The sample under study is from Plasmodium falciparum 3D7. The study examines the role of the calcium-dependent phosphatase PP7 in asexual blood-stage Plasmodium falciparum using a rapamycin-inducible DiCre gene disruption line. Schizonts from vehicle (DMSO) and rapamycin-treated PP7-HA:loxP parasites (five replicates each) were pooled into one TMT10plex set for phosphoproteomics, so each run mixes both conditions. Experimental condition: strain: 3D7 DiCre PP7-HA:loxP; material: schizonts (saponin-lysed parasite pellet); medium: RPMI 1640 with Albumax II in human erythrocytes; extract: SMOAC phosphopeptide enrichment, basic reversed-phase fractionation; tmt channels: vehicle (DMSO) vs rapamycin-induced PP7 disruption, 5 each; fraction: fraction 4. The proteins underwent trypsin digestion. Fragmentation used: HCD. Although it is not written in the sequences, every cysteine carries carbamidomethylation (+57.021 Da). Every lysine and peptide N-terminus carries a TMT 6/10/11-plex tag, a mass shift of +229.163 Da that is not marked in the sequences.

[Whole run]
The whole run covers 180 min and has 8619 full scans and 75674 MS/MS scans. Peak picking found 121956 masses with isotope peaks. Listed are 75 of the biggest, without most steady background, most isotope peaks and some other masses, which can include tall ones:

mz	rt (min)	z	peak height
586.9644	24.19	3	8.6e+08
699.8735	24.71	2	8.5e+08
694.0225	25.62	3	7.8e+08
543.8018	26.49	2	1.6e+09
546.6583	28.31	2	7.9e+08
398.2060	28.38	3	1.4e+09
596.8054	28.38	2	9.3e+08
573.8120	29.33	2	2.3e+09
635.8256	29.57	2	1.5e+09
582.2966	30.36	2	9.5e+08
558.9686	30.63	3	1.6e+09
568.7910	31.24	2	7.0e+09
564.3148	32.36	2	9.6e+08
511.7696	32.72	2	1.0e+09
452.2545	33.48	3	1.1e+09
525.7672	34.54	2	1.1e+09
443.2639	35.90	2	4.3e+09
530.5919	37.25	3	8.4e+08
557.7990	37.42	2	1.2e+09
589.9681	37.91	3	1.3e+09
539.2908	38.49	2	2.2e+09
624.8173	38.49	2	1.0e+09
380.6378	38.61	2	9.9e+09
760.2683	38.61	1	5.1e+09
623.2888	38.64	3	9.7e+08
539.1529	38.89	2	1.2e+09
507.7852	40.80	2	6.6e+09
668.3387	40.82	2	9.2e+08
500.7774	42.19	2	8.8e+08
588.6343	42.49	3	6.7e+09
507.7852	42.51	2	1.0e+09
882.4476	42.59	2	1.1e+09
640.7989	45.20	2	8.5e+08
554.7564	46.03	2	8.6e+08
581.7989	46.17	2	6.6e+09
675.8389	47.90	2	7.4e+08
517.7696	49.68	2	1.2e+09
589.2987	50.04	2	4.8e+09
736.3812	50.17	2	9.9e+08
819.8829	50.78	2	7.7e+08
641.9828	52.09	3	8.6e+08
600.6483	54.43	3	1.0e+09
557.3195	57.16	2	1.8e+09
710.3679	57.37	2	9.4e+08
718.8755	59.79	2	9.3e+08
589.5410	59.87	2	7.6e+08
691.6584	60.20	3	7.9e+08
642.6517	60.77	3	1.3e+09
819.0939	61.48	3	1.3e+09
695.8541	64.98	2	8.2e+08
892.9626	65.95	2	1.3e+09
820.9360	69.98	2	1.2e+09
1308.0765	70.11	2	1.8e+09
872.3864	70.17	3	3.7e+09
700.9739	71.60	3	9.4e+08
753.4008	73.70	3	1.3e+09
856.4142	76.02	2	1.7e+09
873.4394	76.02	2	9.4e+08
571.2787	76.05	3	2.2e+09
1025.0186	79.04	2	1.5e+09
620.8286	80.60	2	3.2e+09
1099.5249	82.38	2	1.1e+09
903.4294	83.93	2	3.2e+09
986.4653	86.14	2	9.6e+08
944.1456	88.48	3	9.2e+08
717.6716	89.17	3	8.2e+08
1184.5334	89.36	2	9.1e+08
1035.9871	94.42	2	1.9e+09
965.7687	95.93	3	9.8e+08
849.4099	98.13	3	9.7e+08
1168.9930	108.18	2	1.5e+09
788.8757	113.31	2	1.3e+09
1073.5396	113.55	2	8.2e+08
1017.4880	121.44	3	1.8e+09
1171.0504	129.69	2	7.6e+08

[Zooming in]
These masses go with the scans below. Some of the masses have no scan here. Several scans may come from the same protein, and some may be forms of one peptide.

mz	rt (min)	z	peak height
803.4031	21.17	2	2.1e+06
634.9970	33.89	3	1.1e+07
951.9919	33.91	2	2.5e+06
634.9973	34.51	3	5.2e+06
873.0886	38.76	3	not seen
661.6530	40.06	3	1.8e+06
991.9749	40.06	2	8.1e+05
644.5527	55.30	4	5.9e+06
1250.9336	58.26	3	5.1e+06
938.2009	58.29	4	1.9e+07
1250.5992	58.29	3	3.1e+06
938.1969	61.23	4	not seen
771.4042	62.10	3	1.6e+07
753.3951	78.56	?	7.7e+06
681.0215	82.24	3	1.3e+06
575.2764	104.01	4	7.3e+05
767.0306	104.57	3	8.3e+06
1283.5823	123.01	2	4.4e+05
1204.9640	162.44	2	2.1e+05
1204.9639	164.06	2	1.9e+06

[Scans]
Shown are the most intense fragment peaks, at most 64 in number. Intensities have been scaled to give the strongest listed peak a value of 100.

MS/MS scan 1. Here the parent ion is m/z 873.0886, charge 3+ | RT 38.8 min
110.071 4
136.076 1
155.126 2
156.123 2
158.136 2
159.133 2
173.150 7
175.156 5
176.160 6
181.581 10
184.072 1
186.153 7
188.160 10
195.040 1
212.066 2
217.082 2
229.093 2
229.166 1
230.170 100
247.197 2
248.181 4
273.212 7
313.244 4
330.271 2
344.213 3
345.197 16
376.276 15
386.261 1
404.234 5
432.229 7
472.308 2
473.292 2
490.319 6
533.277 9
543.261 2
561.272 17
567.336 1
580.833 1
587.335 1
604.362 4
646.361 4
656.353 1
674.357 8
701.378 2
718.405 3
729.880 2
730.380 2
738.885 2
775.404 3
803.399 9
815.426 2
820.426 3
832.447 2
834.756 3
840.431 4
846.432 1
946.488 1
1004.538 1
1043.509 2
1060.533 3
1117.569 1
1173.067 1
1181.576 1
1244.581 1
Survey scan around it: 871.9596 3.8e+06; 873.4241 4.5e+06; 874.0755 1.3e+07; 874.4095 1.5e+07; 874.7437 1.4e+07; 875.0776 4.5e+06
ID: DSELEKNS[Phospho]DNNNNNNK at M+1, 0.99
From: Bromodomain protein, putative (PF3D7_1234100, Q8I581)
Peaks accounted for: whole tag (230.170); b1 (345.197); y1 (376.276); a2 (404.234); b2 (432.229); y2-H2O (472.308); y2-NH3 (473.292); y2 (490.319); a3 (533.277); b3-H2O (543.261); b3 (561.272); b6++ (580.833); y3-NH3 (587.335); y3 (604.362); a4 (646.361); b4 (674.357); y4-NH3 (701.378); y4 (718.405); b9-H3PO4++ (729.880); b9-H3PO4++ 13C (730.380); a5 (775.404); b5 (803.399); y5-NH3 (815.426); y5 (832.447); y6 (946.488); y7-NH3 (1043.509); y7 (1060.533); y9-H3PO4 (1244.581)

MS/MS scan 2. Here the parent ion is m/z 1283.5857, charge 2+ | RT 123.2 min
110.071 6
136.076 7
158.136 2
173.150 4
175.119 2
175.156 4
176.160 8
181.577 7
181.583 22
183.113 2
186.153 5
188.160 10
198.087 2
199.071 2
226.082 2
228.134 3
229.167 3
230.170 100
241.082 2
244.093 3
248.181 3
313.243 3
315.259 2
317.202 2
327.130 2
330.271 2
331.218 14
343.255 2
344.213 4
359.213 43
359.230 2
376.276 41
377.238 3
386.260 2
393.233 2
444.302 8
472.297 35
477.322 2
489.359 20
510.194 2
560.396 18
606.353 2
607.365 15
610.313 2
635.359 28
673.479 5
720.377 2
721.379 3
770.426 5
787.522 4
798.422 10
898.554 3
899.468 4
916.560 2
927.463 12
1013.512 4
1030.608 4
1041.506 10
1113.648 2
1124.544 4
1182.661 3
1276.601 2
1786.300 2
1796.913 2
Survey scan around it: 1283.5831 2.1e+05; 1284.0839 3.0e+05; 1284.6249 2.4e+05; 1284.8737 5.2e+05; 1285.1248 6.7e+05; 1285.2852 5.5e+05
ID: ELYYENM[Oxidation]S[Phospho]T[Phospho]NENLALK, 0.99
From: Bromodomain protein, putative (PF3D7_1234100, Q8I581)
Peaks accounted for: immonium Y (136.076); EN-H2O internal (226.082); NL internal (228.134); whole tag (230.170); EN internal (244.093); a1 (331.218); b1 (359.213); y1 (376.276); a2 (444.302); b2 (472.297); y2 (489.359); y3 (560.396); a3 (607.365); b3 (635.359); y4 (673.479); a4 (770.426); y5 (787.522); b4 (798.422); y6-H2O (898.554); a5 (899.468); y6 (916.560); b5 (927.463); a6 (1013.512); y7 (1030.608); b6 (1041.506); y8-H3PO4 (1113.648); b7-CH4SO (1124.544)

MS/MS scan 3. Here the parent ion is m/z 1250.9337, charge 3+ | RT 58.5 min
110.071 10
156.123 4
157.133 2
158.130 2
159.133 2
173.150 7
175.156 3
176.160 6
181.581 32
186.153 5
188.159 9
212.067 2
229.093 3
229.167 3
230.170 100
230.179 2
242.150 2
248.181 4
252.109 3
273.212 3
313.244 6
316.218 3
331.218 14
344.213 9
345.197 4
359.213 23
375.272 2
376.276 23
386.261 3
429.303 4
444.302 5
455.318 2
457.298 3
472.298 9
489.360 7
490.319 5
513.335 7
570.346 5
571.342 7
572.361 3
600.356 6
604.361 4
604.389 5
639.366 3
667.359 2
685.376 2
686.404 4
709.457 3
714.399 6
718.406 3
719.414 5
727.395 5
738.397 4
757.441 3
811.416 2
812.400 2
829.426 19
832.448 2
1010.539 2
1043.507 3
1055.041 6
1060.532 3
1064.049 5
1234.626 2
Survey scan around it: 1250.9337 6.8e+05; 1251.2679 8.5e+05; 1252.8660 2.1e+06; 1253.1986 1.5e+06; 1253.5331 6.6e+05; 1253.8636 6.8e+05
ID: EIQNDPKDS[Phospho]ELEKNS[Phospho]DNNNNNNK at M+1, 0.98
From: Bromodomain protein, putative (PF3D7_1234100, Q8I581)
Peaks accounted for: whole tag (230.170); a1 (331.218); b1 (359.213); y1 (376.276); a2 (444.302); b2 (472.298); y2 (490.319); DPK internal (570.346); a3 (572.361); b3 (600.356); y3 (604.361); DPKD internal (685.376); a4 (686.404); b4 (714.399); y4 (718.406); y4 13C (719.414); b5-H2O (811.416); b5-NH3 (812.400); b5 (829.426); y5 (832.448); y7-NH3 (1043.507); y7 (1060.532)

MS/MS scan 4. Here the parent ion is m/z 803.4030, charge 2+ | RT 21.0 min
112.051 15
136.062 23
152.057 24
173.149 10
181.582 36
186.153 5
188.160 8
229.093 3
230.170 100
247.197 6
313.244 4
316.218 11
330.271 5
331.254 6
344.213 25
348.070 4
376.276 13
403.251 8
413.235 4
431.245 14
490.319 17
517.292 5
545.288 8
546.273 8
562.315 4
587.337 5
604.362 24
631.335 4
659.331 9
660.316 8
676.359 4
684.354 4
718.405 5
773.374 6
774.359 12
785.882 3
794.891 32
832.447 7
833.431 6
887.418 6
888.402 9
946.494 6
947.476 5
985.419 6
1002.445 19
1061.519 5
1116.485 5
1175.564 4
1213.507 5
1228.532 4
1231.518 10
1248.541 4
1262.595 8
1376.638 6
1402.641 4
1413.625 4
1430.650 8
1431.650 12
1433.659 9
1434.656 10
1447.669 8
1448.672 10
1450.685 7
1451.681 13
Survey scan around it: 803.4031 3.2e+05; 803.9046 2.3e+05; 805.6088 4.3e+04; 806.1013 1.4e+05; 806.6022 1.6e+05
ID: NSDNNNNNNK, 0.99
From: Bromodomain protein, putative (PF3D7_1234100, Q8I581)
Peaks accounted for: whole tag (230.170); a1 (316.218); b1 (344.213); y1 (376.276); a2 (403.251); b2-H2O (413.235); b2 (431.245); y2 (490.319); b3 (546.273); y3-NH3 (587.337); y3 (604.362); b4 (660.316); y4 (718.405); b5 (774.359); precursor-NH3++ (794.891); y5 (832.447); b6 (888.402); y6 (946.494); b7-NH3 (985.419); b7 (1002.445); b8 (1116.485); y8 (1175.564); b9-NH3 (1213.507); y9 (1262.595)

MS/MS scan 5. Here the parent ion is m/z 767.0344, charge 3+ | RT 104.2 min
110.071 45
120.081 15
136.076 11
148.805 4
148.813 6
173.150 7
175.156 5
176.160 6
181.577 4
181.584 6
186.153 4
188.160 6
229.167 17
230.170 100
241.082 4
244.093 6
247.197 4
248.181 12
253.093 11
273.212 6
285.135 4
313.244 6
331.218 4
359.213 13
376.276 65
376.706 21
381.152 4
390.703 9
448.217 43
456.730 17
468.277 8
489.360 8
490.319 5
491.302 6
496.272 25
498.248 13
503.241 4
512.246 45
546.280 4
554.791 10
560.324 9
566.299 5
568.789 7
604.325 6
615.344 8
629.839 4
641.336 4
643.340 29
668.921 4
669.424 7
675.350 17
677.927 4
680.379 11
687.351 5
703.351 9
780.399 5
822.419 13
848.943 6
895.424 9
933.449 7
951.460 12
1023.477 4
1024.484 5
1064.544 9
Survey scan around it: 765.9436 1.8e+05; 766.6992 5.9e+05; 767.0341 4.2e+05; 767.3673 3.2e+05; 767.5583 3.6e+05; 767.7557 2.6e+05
ID: EHFHDQIIEFDS[Phospho]DK at M+1, 0.99
From: Bromodomain protein, putative (PF3D7_1234100, Q8I581)
Peaks accounted for: immonium H (110.071); immonium F (120.081); whole tag (230.170); DQ internal (244.093); HD internal (253.093); HF internal (285.135); a1 (331.218); b1 (359.213); y1 (376.276); HDQ internal (381.152); b4++ (390.703); b5++ (448.217); a2 (468.277); y2 (491.302); b2 (496.272); b6-H2O++ (503.241); b6++ (512.246); y3-H3PO4 (560.324); b7++ (568.789); a3 (615.344); b3 (643.340); y4-H3PO4 (675.350); b4 (780.399); y5-H3PO4 (822.419); b5 (895.424); y6-H3PO4 (951.460); b6 (1023.477); b6 13C (1024.484); y7-H3PO4 (1064.544)

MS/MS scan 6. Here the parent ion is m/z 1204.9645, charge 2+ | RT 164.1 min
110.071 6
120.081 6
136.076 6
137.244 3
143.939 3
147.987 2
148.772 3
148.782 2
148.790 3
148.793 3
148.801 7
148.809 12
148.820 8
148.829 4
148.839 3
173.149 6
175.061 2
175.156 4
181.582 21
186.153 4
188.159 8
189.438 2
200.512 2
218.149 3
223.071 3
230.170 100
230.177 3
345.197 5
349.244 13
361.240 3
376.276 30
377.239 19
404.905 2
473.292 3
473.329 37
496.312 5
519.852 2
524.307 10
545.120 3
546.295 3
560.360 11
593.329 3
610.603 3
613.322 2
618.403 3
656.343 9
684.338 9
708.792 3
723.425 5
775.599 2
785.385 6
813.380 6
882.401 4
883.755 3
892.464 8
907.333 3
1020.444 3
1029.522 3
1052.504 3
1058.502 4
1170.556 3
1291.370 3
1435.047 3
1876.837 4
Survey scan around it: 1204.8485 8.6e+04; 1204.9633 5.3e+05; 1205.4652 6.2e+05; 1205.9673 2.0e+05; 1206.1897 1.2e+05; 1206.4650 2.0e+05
ID: FFCES[Phospho]S[Phospho]S[Phospho]ENEYSPK, 0.90
From: Bromodomain protein, putative (PF3D7_1234100, Q8I581)
Peaks accounted for: immonium F (120.081); immonium Y (136.076); whole tag (230.170); a1 (349.244); y1 (376.276); b1 (377.239); y2 (473.329); a2 (496.312); b2 (524.307); y3 (560.360); a3 (656.343); b3 (684.338); y4 (723.425); a4 (785.385); b4 (813.380); b5-H3PO4 (882.401)

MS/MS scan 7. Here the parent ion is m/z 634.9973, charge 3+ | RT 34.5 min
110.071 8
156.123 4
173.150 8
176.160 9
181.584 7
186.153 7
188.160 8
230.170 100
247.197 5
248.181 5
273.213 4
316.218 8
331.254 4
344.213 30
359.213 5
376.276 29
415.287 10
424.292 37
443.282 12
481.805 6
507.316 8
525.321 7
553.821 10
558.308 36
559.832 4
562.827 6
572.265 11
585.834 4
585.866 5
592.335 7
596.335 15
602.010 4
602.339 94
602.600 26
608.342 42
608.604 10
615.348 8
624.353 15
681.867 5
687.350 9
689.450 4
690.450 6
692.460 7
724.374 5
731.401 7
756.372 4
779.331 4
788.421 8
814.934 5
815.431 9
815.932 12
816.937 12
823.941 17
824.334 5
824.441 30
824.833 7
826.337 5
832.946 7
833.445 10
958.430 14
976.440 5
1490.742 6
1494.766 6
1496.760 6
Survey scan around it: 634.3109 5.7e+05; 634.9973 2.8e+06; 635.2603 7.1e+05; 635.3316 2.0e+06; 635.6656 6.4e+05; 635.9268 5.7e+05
ID: NVDES[Phospho]SDNKK, 0.95
From: Bromodomain protein, putative (PF3D7_1234100, Q8I581)
Peaks accounted for: whole tag (230.170); a1 (316.218); b1 (344.213); y1 (376.276); a2 (415.287); y3++ (424.292); b2 (443.282); y4++ (481.805); y5++ (525.321); b3 (558.308); y6-H3PO4++ (559.832); precursor-H3PO4+++ (602.339); y7-H3PO4++ (624.353); y8-H3PO4++ (681.867); b4 (687.350); y9-H3PO4++ (731.401); b5-H3PO4 (756.372); b7-H3PO4 (958.430)

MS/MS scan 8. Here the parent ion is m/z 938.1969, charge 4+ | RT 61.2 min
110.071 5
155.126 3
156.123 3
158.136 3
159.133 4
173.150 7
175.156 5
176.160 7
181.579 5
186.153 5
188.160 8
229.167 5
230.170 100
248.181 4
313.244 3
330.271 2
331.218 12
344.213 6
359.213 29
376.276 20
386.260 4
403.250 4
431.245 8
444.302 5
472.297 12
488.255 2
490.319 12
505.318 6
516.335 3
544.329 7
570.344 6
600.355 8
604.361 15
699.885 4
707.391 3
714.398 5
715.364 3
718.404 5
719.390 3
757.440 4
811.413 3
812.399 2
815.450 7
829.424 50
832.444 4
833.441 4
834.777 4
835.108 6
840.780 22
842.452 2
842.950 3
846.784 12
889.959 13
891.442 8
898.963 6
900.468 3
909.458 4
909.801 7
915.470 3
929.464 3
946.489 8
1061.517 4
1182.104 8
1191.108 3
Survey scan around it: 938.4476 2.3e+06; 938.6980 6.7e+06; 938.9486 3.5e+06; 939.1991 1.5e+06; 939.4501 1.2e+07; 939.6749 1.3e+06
Relative to scan 4, this peptide measures about 2143.97 Da heavier. The peaks in common include that scan's y1, y2, y3, y4, y5 and y6.
ID: EIQNDPKDS[Phospho]ELEKNS[Phospho]DNNNNNNK, 0.99
From: Bromodomain protein, putative (PF3D7_1234100, Q8I581)
Peaks accounted for: whole tag (230.170); a1 (331.218); b1 (359.213); y1 (376.276); a2 (444.302); b2 (472.297); y2 (490.319); DPK internal (570.344); b3 (600.355); y3 (604.361); b8++ (699.885); b4 (714.398); y4 (718.404); b5-H2O (811.413); b5-NH3 (812.399); b5 (829.424); y5 (832.444); y5 13C (833.441); b6-NH3 (909.458); y6-NH3 (929.464); y6 (946.489)

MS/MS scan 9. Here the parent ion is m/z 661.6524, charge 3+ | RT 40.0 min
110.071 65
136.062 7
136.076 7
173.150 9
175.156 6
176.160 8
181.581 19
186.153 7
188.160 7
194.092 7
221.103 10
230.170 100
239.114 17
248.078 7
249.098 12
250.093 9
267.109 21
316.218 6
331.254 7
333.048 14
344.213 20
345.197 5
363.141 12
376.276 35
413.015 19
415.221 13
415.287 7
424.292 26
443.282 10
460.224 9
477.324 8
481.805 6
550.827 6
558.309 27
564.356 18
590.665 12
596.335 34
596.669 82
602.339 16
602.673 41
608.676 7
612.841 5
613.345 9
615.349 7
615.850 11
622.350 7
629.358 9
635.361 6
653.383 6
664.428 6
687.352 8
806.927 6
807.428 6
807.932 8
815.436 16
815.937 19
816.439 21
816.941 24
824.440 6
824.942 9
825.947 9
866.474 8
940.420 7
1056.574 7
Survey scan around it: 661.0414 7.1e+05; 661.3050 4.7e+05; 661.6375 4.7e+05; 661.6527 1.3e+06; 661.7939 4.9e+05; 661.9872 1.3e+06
Against scan 7, this peptide measures about 79.97 Da heavier. Recurring here: scan 7's b1, b2, b3, b4, y1, y3++ and y4++.
ID: NVDES[Phospho]S[Phospho]DNKK, 0.90
From: Bromodomain protein, putative (PF3D7_1234100, Q8I581)
Peaks accounted for: whole tag (230.170); a1 (316.218); b1 (344.213); y1 (376.276); a2 (415.287); y3++ (424.292); b2 (443.282); y4++ (481.805); b3 (558.309); b4 (687.352)

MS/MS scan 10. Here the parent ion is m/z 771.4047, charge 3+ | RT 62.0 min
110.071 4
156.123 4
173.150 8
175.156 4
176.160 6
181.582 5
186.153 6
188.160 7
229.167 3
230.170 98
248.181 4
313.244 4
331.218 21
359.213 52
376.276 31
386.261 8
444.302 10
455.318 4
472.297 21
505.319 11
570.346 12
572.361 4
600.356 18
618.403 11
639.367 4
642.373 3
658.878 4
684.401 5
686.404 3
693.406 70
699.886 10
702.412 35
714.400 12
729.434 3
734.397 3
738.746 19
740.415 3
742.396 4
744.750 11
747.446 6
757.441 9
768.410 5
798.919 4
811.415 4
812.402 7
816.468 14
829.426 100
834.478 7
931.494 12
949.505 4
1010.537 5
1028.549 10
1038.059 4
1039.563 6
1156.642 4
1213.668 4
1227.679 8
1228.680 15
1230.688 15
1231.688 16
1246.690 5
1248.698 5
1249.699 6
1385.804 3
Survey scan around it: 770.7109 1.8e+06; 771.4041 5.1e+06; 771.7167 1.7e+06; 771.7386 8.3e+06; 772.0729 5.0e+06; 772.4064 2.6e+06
Against scan 8, the neutral mass is about 1437.57 Da lighter. Recurring here: scan 8's b1, b2, b3, b4, b5, b8++ and y1.
ID: EIQNDPKDS[Phospho]ELEK, 0.99
From: Bromodomain protein, putative (PF3D7_1234100, Q8I581)
Peaks accounted for: whole tag (230.170); a1 (331.218); b1 (359.213); y1 (376.276); a2 (444.302); PK internal (455.318); b2 (472.297); y2 (505.319); DPK internal (570.346); a3 (572.361); b3 (600.356); y3 (618.403); b7++ (642.373); a4 (686.404); y8-H3PO4++ (693.406); b8++ (699.886); b4 (714.400); y4-H2O (729.434); b9-H3PO4++ (734.397); precursor-H3PO4+++ (738.746); y8++ (742.396); y4 (747.446); b10-H3PO4++ (798.919); b5-H2O (811.415); b5-NH3 (812.402); y5-H3PO4 (816.468); b5 (829.426); y6-H3PO4 (931.494); y8-H3PO4 (1385.804)

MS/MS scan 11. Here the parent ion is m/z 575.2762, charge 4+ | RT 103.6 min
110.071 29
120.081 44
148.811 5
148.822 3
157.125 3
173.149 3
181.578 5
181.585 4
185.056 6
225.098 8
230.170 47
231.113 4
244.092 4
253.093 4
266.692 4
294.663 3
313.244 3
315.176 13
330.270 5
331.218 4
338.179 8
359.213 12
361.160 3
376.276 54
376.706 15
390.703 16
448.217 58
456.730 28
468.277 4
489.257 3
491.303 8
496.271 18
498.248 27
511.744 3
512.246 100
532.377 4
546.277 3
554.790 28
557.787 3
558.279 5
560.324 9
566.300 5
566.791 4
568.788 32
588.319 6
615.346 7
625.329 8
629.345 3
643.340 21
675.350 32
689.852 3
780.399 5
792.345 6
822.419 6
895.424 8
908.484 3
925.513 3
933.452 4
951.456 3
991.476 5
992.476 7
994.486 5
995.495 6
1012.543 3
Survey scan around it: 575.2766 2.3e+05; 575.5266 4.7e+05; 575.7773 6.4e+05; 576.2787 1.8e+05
ID: EHFHDQIIEFDS[Phospho]DK, 0.99
From: Bromodomain protein, putative (PF3D7_1234100, Q8I581)
Peaks accounted for: immonium H (110.071); immonium F (120.081); HD-CO internal (225.098); whole tag (230.170); DQ internal (244.092); HD internal (253.093); a1 (331.218); y4-H3PO4++ (338.179); b1 (359.213); y1 (376.276); b4++ (390.703); b5++ (448.217); a2 (468.277); y2 (491.303); b2 (496.271); b6++ (512.246); y3-H3PO4 (560.324); b7++ (568.788); a3 (615.346); b8++ (625.329); b3 (643.340); y4-H3PO4 (675.350); b9++ (689.852); b4 (780.399); y5-H3PO4 (822.419); b5 (895.424); y6-H3PO4 (951.456)

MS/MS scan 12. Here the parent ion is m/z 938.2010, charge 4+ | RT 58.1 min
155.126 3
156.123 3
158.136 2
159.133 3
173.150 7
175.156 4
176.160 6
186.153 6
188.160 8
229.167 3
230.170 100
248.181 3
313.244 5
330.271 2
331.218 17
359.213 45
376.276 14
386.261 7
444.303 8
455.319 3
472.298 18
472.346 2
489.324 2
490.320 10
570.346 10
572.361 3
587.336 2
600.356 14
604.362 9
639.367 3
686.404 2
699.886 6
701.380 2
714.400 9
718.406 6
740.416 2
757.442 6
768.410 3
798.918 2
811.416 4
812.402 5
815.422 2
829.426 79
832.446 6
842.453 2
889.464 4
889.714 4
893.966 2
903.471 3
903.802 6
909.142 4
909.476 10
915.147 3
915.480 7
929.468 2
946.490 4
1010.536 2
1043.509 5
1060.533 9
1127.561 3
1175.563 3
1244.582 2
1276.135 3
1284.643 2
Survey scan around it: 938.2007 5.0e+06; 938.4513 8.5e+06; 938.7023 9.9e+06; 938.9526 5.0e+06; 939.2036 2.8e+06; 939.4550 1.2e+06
Same precursor as scan 8, but 3 min earlier. Recurring here: scan 8's b5, b8++, y1, y2, y3, y4, y5 and y6.
ID: EIQNDPKDS[Phospho]ELEKNS[Phospho]DNNNNNNK, 0.99
From: Bromodomain protein, putative (PF3D7_1234100, Q8I581)
Peaks accounted for: whole tag (230.170); a1 (331.218); b1 (359.213); y1 (376.276); a2 (444.303); PK internal (455.319); b2 (472.298); y2 (490.320); DPK internal (570.346); a3 (572.361); y3-NH3 (587.336); b3 (600.356); y3 (604.362); a4 (686.404); b8++ (699.886); y4-NH3 (701.380); b4 (714.400); y4 (718.406); b10-H3PO4++ (798.918); b5-H2O (811.416); b5-NH3 (812.402); y5-NH3 (815.422); b5 (829.426); y5 (832.446); y6-NH3 (929.468); y6 (946.490); y7-NH3 (1043.509); y7 (1060.533); y8 (1175.563); y9-H3PO4 (1244.582)

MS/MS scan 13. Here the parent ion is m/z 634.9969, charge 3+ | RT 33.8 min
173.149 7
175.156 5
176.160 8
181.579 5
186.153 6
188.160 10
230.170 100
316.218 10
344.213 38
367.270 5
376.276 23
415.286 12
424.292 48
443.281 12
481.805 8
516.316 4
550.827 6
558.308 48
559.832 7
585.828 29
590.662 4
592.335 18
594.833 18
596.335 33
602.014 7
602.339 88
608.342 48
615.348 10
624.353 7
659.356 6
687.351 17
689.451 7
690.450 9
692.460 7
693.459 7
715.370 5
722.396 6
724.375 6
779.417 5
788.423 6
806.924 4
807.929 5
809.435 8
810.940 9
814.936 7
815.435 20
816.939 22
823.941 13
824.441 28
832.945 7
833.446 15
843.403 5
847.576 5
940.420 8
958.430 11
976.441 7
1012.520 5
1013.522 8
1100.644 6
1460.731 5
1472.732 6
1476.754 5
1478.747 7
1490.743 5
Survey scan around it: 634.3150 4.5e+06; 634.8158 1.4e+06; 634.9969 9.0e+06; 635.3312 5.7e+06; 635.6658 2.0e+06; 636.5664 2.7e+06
Same precursor as scan 7. A modification may sit on another residue here, which would move the fragments between the two sites. Recurring here: that scan's b1, b2, b3, b4, y1, y3++ and y4++.
ID: NVDESS[Phospho]DNKK, 0.85; or NVDES[Phospho]SDNKK, 0.15
The peaks do not settle the modification site.
From: Bromodomain protein, putative (PF3D7_1234100, Q8I581)
Peaks accounted for (top candidate): whole tag (230.170); a1 (316.218); b1 (344.213); y2++ (367.270); y1 (376.276); a2 (415.286); y3++ (424.292); b2 (443.281); y4++ (481.805); y5-H3PO4++ (516.316); b3 (558.308); y6-H3PO4++ (559.832); precursor-H3PO4+++ (602.339); y7-H3PO4++ (624.353); a4 (659.356); b4 (687.351); b9-H3PO4++ (715.370); b6-H3PO4 (843.403); y3 (847.576); b7-H3PO4 (958.430)

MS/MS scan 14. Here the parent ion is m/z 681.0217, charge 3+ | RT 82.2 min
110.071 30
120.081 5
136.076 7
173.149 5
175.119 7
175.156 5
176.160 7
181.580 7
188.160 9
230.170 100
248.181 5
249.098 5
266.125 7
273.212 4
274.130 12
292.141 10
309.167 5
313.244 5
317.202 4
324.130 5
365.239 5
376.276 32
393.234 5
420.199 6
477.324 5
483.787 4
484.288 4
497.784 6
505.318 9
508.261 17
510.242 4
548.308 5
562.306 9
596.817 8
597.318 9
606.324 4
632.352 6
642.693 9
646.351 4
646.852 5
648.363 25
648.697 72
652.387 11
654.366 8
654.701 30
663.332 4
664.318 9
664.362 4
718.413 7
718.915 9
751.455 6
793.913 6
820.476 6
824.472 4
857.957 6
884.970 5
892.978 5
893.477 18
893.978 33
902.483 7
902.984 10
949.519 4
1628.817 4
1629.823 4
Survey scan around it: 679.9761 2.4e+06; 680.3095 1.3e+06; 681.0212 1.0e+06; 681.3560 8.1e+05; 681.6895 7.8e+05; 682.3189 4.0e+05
ID: YDKEES[Phospho]VFEK, 0.99
From: Bromodomain protein, putative (PF3D7_1234100, Q8I581)
Peaks accounted for: immonium F (120.081); immonium Y (136.076); whole tag (230.170); a1 (365.239); y1 (376.276); b1 (393.234); b4++ (497.784); y2 (505.318); b2 (508.261); b5++ (562.306); b6-H3PO4++ (596.817); b6-H3PO4++ 13C (597.318); b7-H3PO4++ (646.351); b7-H3PO4++ 13C (646.852); precursor-H3PO4+++ (648.363); y3 (652.387); y8-H3PO4++ (718.413); y8-H3PO4++ 13C (718.915); y4 (751.455); y5-H3PO4 (820.476); y6-H3PO4 (949.519)

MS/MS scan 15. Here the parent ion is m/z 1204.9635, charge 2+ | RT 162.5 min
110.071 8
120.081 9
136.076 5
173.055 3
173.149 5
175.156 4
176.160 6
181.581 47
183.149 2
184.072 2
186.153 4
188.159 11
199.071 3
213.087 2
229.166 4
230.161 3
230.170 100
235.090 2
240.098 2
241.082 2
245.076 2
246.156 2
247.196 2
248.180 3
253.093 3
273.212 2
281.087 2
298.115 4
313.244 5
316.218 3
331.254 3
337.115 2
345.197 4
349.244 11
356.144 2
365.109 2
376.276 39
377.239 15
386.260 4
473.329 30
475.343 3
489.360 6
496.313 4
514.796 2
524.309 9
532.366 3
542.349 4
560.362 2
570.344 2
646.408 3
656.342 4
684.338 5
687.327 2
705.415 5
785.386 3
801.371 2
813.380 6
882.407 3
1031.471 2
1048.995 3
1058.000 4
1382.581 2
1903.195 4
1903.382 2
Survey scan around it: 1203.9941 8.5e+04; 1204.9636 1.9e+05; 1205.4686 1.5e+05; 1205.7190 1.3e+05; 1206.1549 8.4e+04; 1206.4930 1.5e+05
ID: FFCES[Phospho]SS[Phospho]ENEYS[Phospho]PK, 0.35; or FFCES[Phospho]S[Phospho]SENEYS[Phospho]PK, 0.35; or FFCESS[Phospho]S[Phospho]ENEYS[Phospho]PK, 0.15; or FFCES[Phospho]S[Phospho]S[Phospho]ENEYSPK, 0.05
The peaks do not settle the modification site.
From: Bromodomain protein, putative (PF3D7_1234100, Q8I581)
Peaks accounted for (top candidate): immonium F (120.081); immonium Y (136.076); whole tag (230.170); a1 (349.244); y1 (376.276); b1 (377.239); y2 (473.329); a2 (496.313); b2 (524.309); y3-H3PO4 (542.349); a3 (656.342); b3 (684.338); y4-H3PO4 (705.415); y4-H2O (785.386); b4 (813.380); b5-H3PO4 (882.407)

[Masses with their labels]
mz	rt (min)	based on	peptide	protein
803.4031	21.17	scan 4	NSDNNNNNNK	Bromodomain protein, putative (Q8I581)
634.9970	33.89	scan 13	NVDESS[Phospho]DNKK (site uncertain)	Bromodomain protein, putative (Q8I581)
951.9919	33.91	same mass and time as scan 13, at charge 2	NVDESS[Phospho]DNKK (site uncertain)	Bromodomain protein, putative (Q8I581)
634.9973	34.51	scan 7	NVDES[Phospho]SDNKK	Bromodomain protein, putative (Q8I581)
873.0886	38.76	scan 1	DSELEKNS[Phospho]DNNNNNNK at M+1	Bromodomain protein, putative (Q8I581)
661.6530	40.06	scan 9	NVDES[Phospho]S[Phospho]DNKK	Bromodomain protein, putative (Q8I581)
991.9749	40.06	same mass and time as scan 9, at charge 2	NVDES[Phospho]S[Phospho]DNKK	Bromodomain protein, putative (Q8I581)
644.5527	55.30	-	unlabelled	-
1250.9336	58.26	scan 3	EIQNDPKDS[Phospho]ELEKNS[Phospho]DNNNNNNK at M+1	Bromodomain protein, putative (Q8I581)
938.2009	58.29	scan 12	EIQNDPKDS[Phospho]ELEKNS[Phospho]DNNNNNNK	Bromodomain protein, putative (Q8I581)
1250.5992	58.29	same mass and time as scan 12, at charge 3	EIQNDPKDS[Phospho]ELEKNS[Phospho]DNNNNNNK	Bromodomain protein, putative (Q8I581)
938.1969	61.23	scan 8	EIQNDPKDS[Phospho]ELEKNS[Phospho]DNNNNNNK	Bromodomain protein, putative (Q8I581)
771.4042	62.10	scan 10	EIQNDPKDS[Phospho]ELEK	Bromodomain protein, putative (Q8I581)
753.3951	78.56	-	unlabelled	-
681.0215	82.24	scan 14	YDKEES[Phospho]VFEK	Bromodomain protein, putative (Q8I581)
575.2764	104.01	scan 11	EHFHDQIIEFDS[Phospho]DK	Bromodomain protein, putative (Q8I581)
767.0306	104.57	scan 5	EHFHDQIIEFDS[Phospho]DK at M+1	Bromodomain protein, putative (Q8I581)
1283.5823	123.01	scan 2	ELYYENM[Oxidation]S[Phospho]T[Phospho]NENLALK	Bromodomain protein, putative (Q8I581)
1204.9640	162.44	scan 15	FFCES[Phospho]SS[Phospho]ENEYS[Phospho]PK (site uncertain)	Bromodomain protein, putative (Q8I581)
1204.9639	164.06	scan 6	FFCES[Phospho]S[Phospho]S[Phospho]ENEYSPK	Bromodomain protein, putative (Q8I581)

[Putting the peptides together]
- Scans 1, 2, 3, 4, 5, 6, 7, 8, 9, 10, 11, 12, 13, 14 and 15: 9 peptides of Bromodomain protein, putative (PF3D7_1234100, Q8I581). These scans cover residues 2445-2467, 2626-2635, 2945-2958, 3394-3409, 3506-3519 and 3528-3537 of its 3896 residues.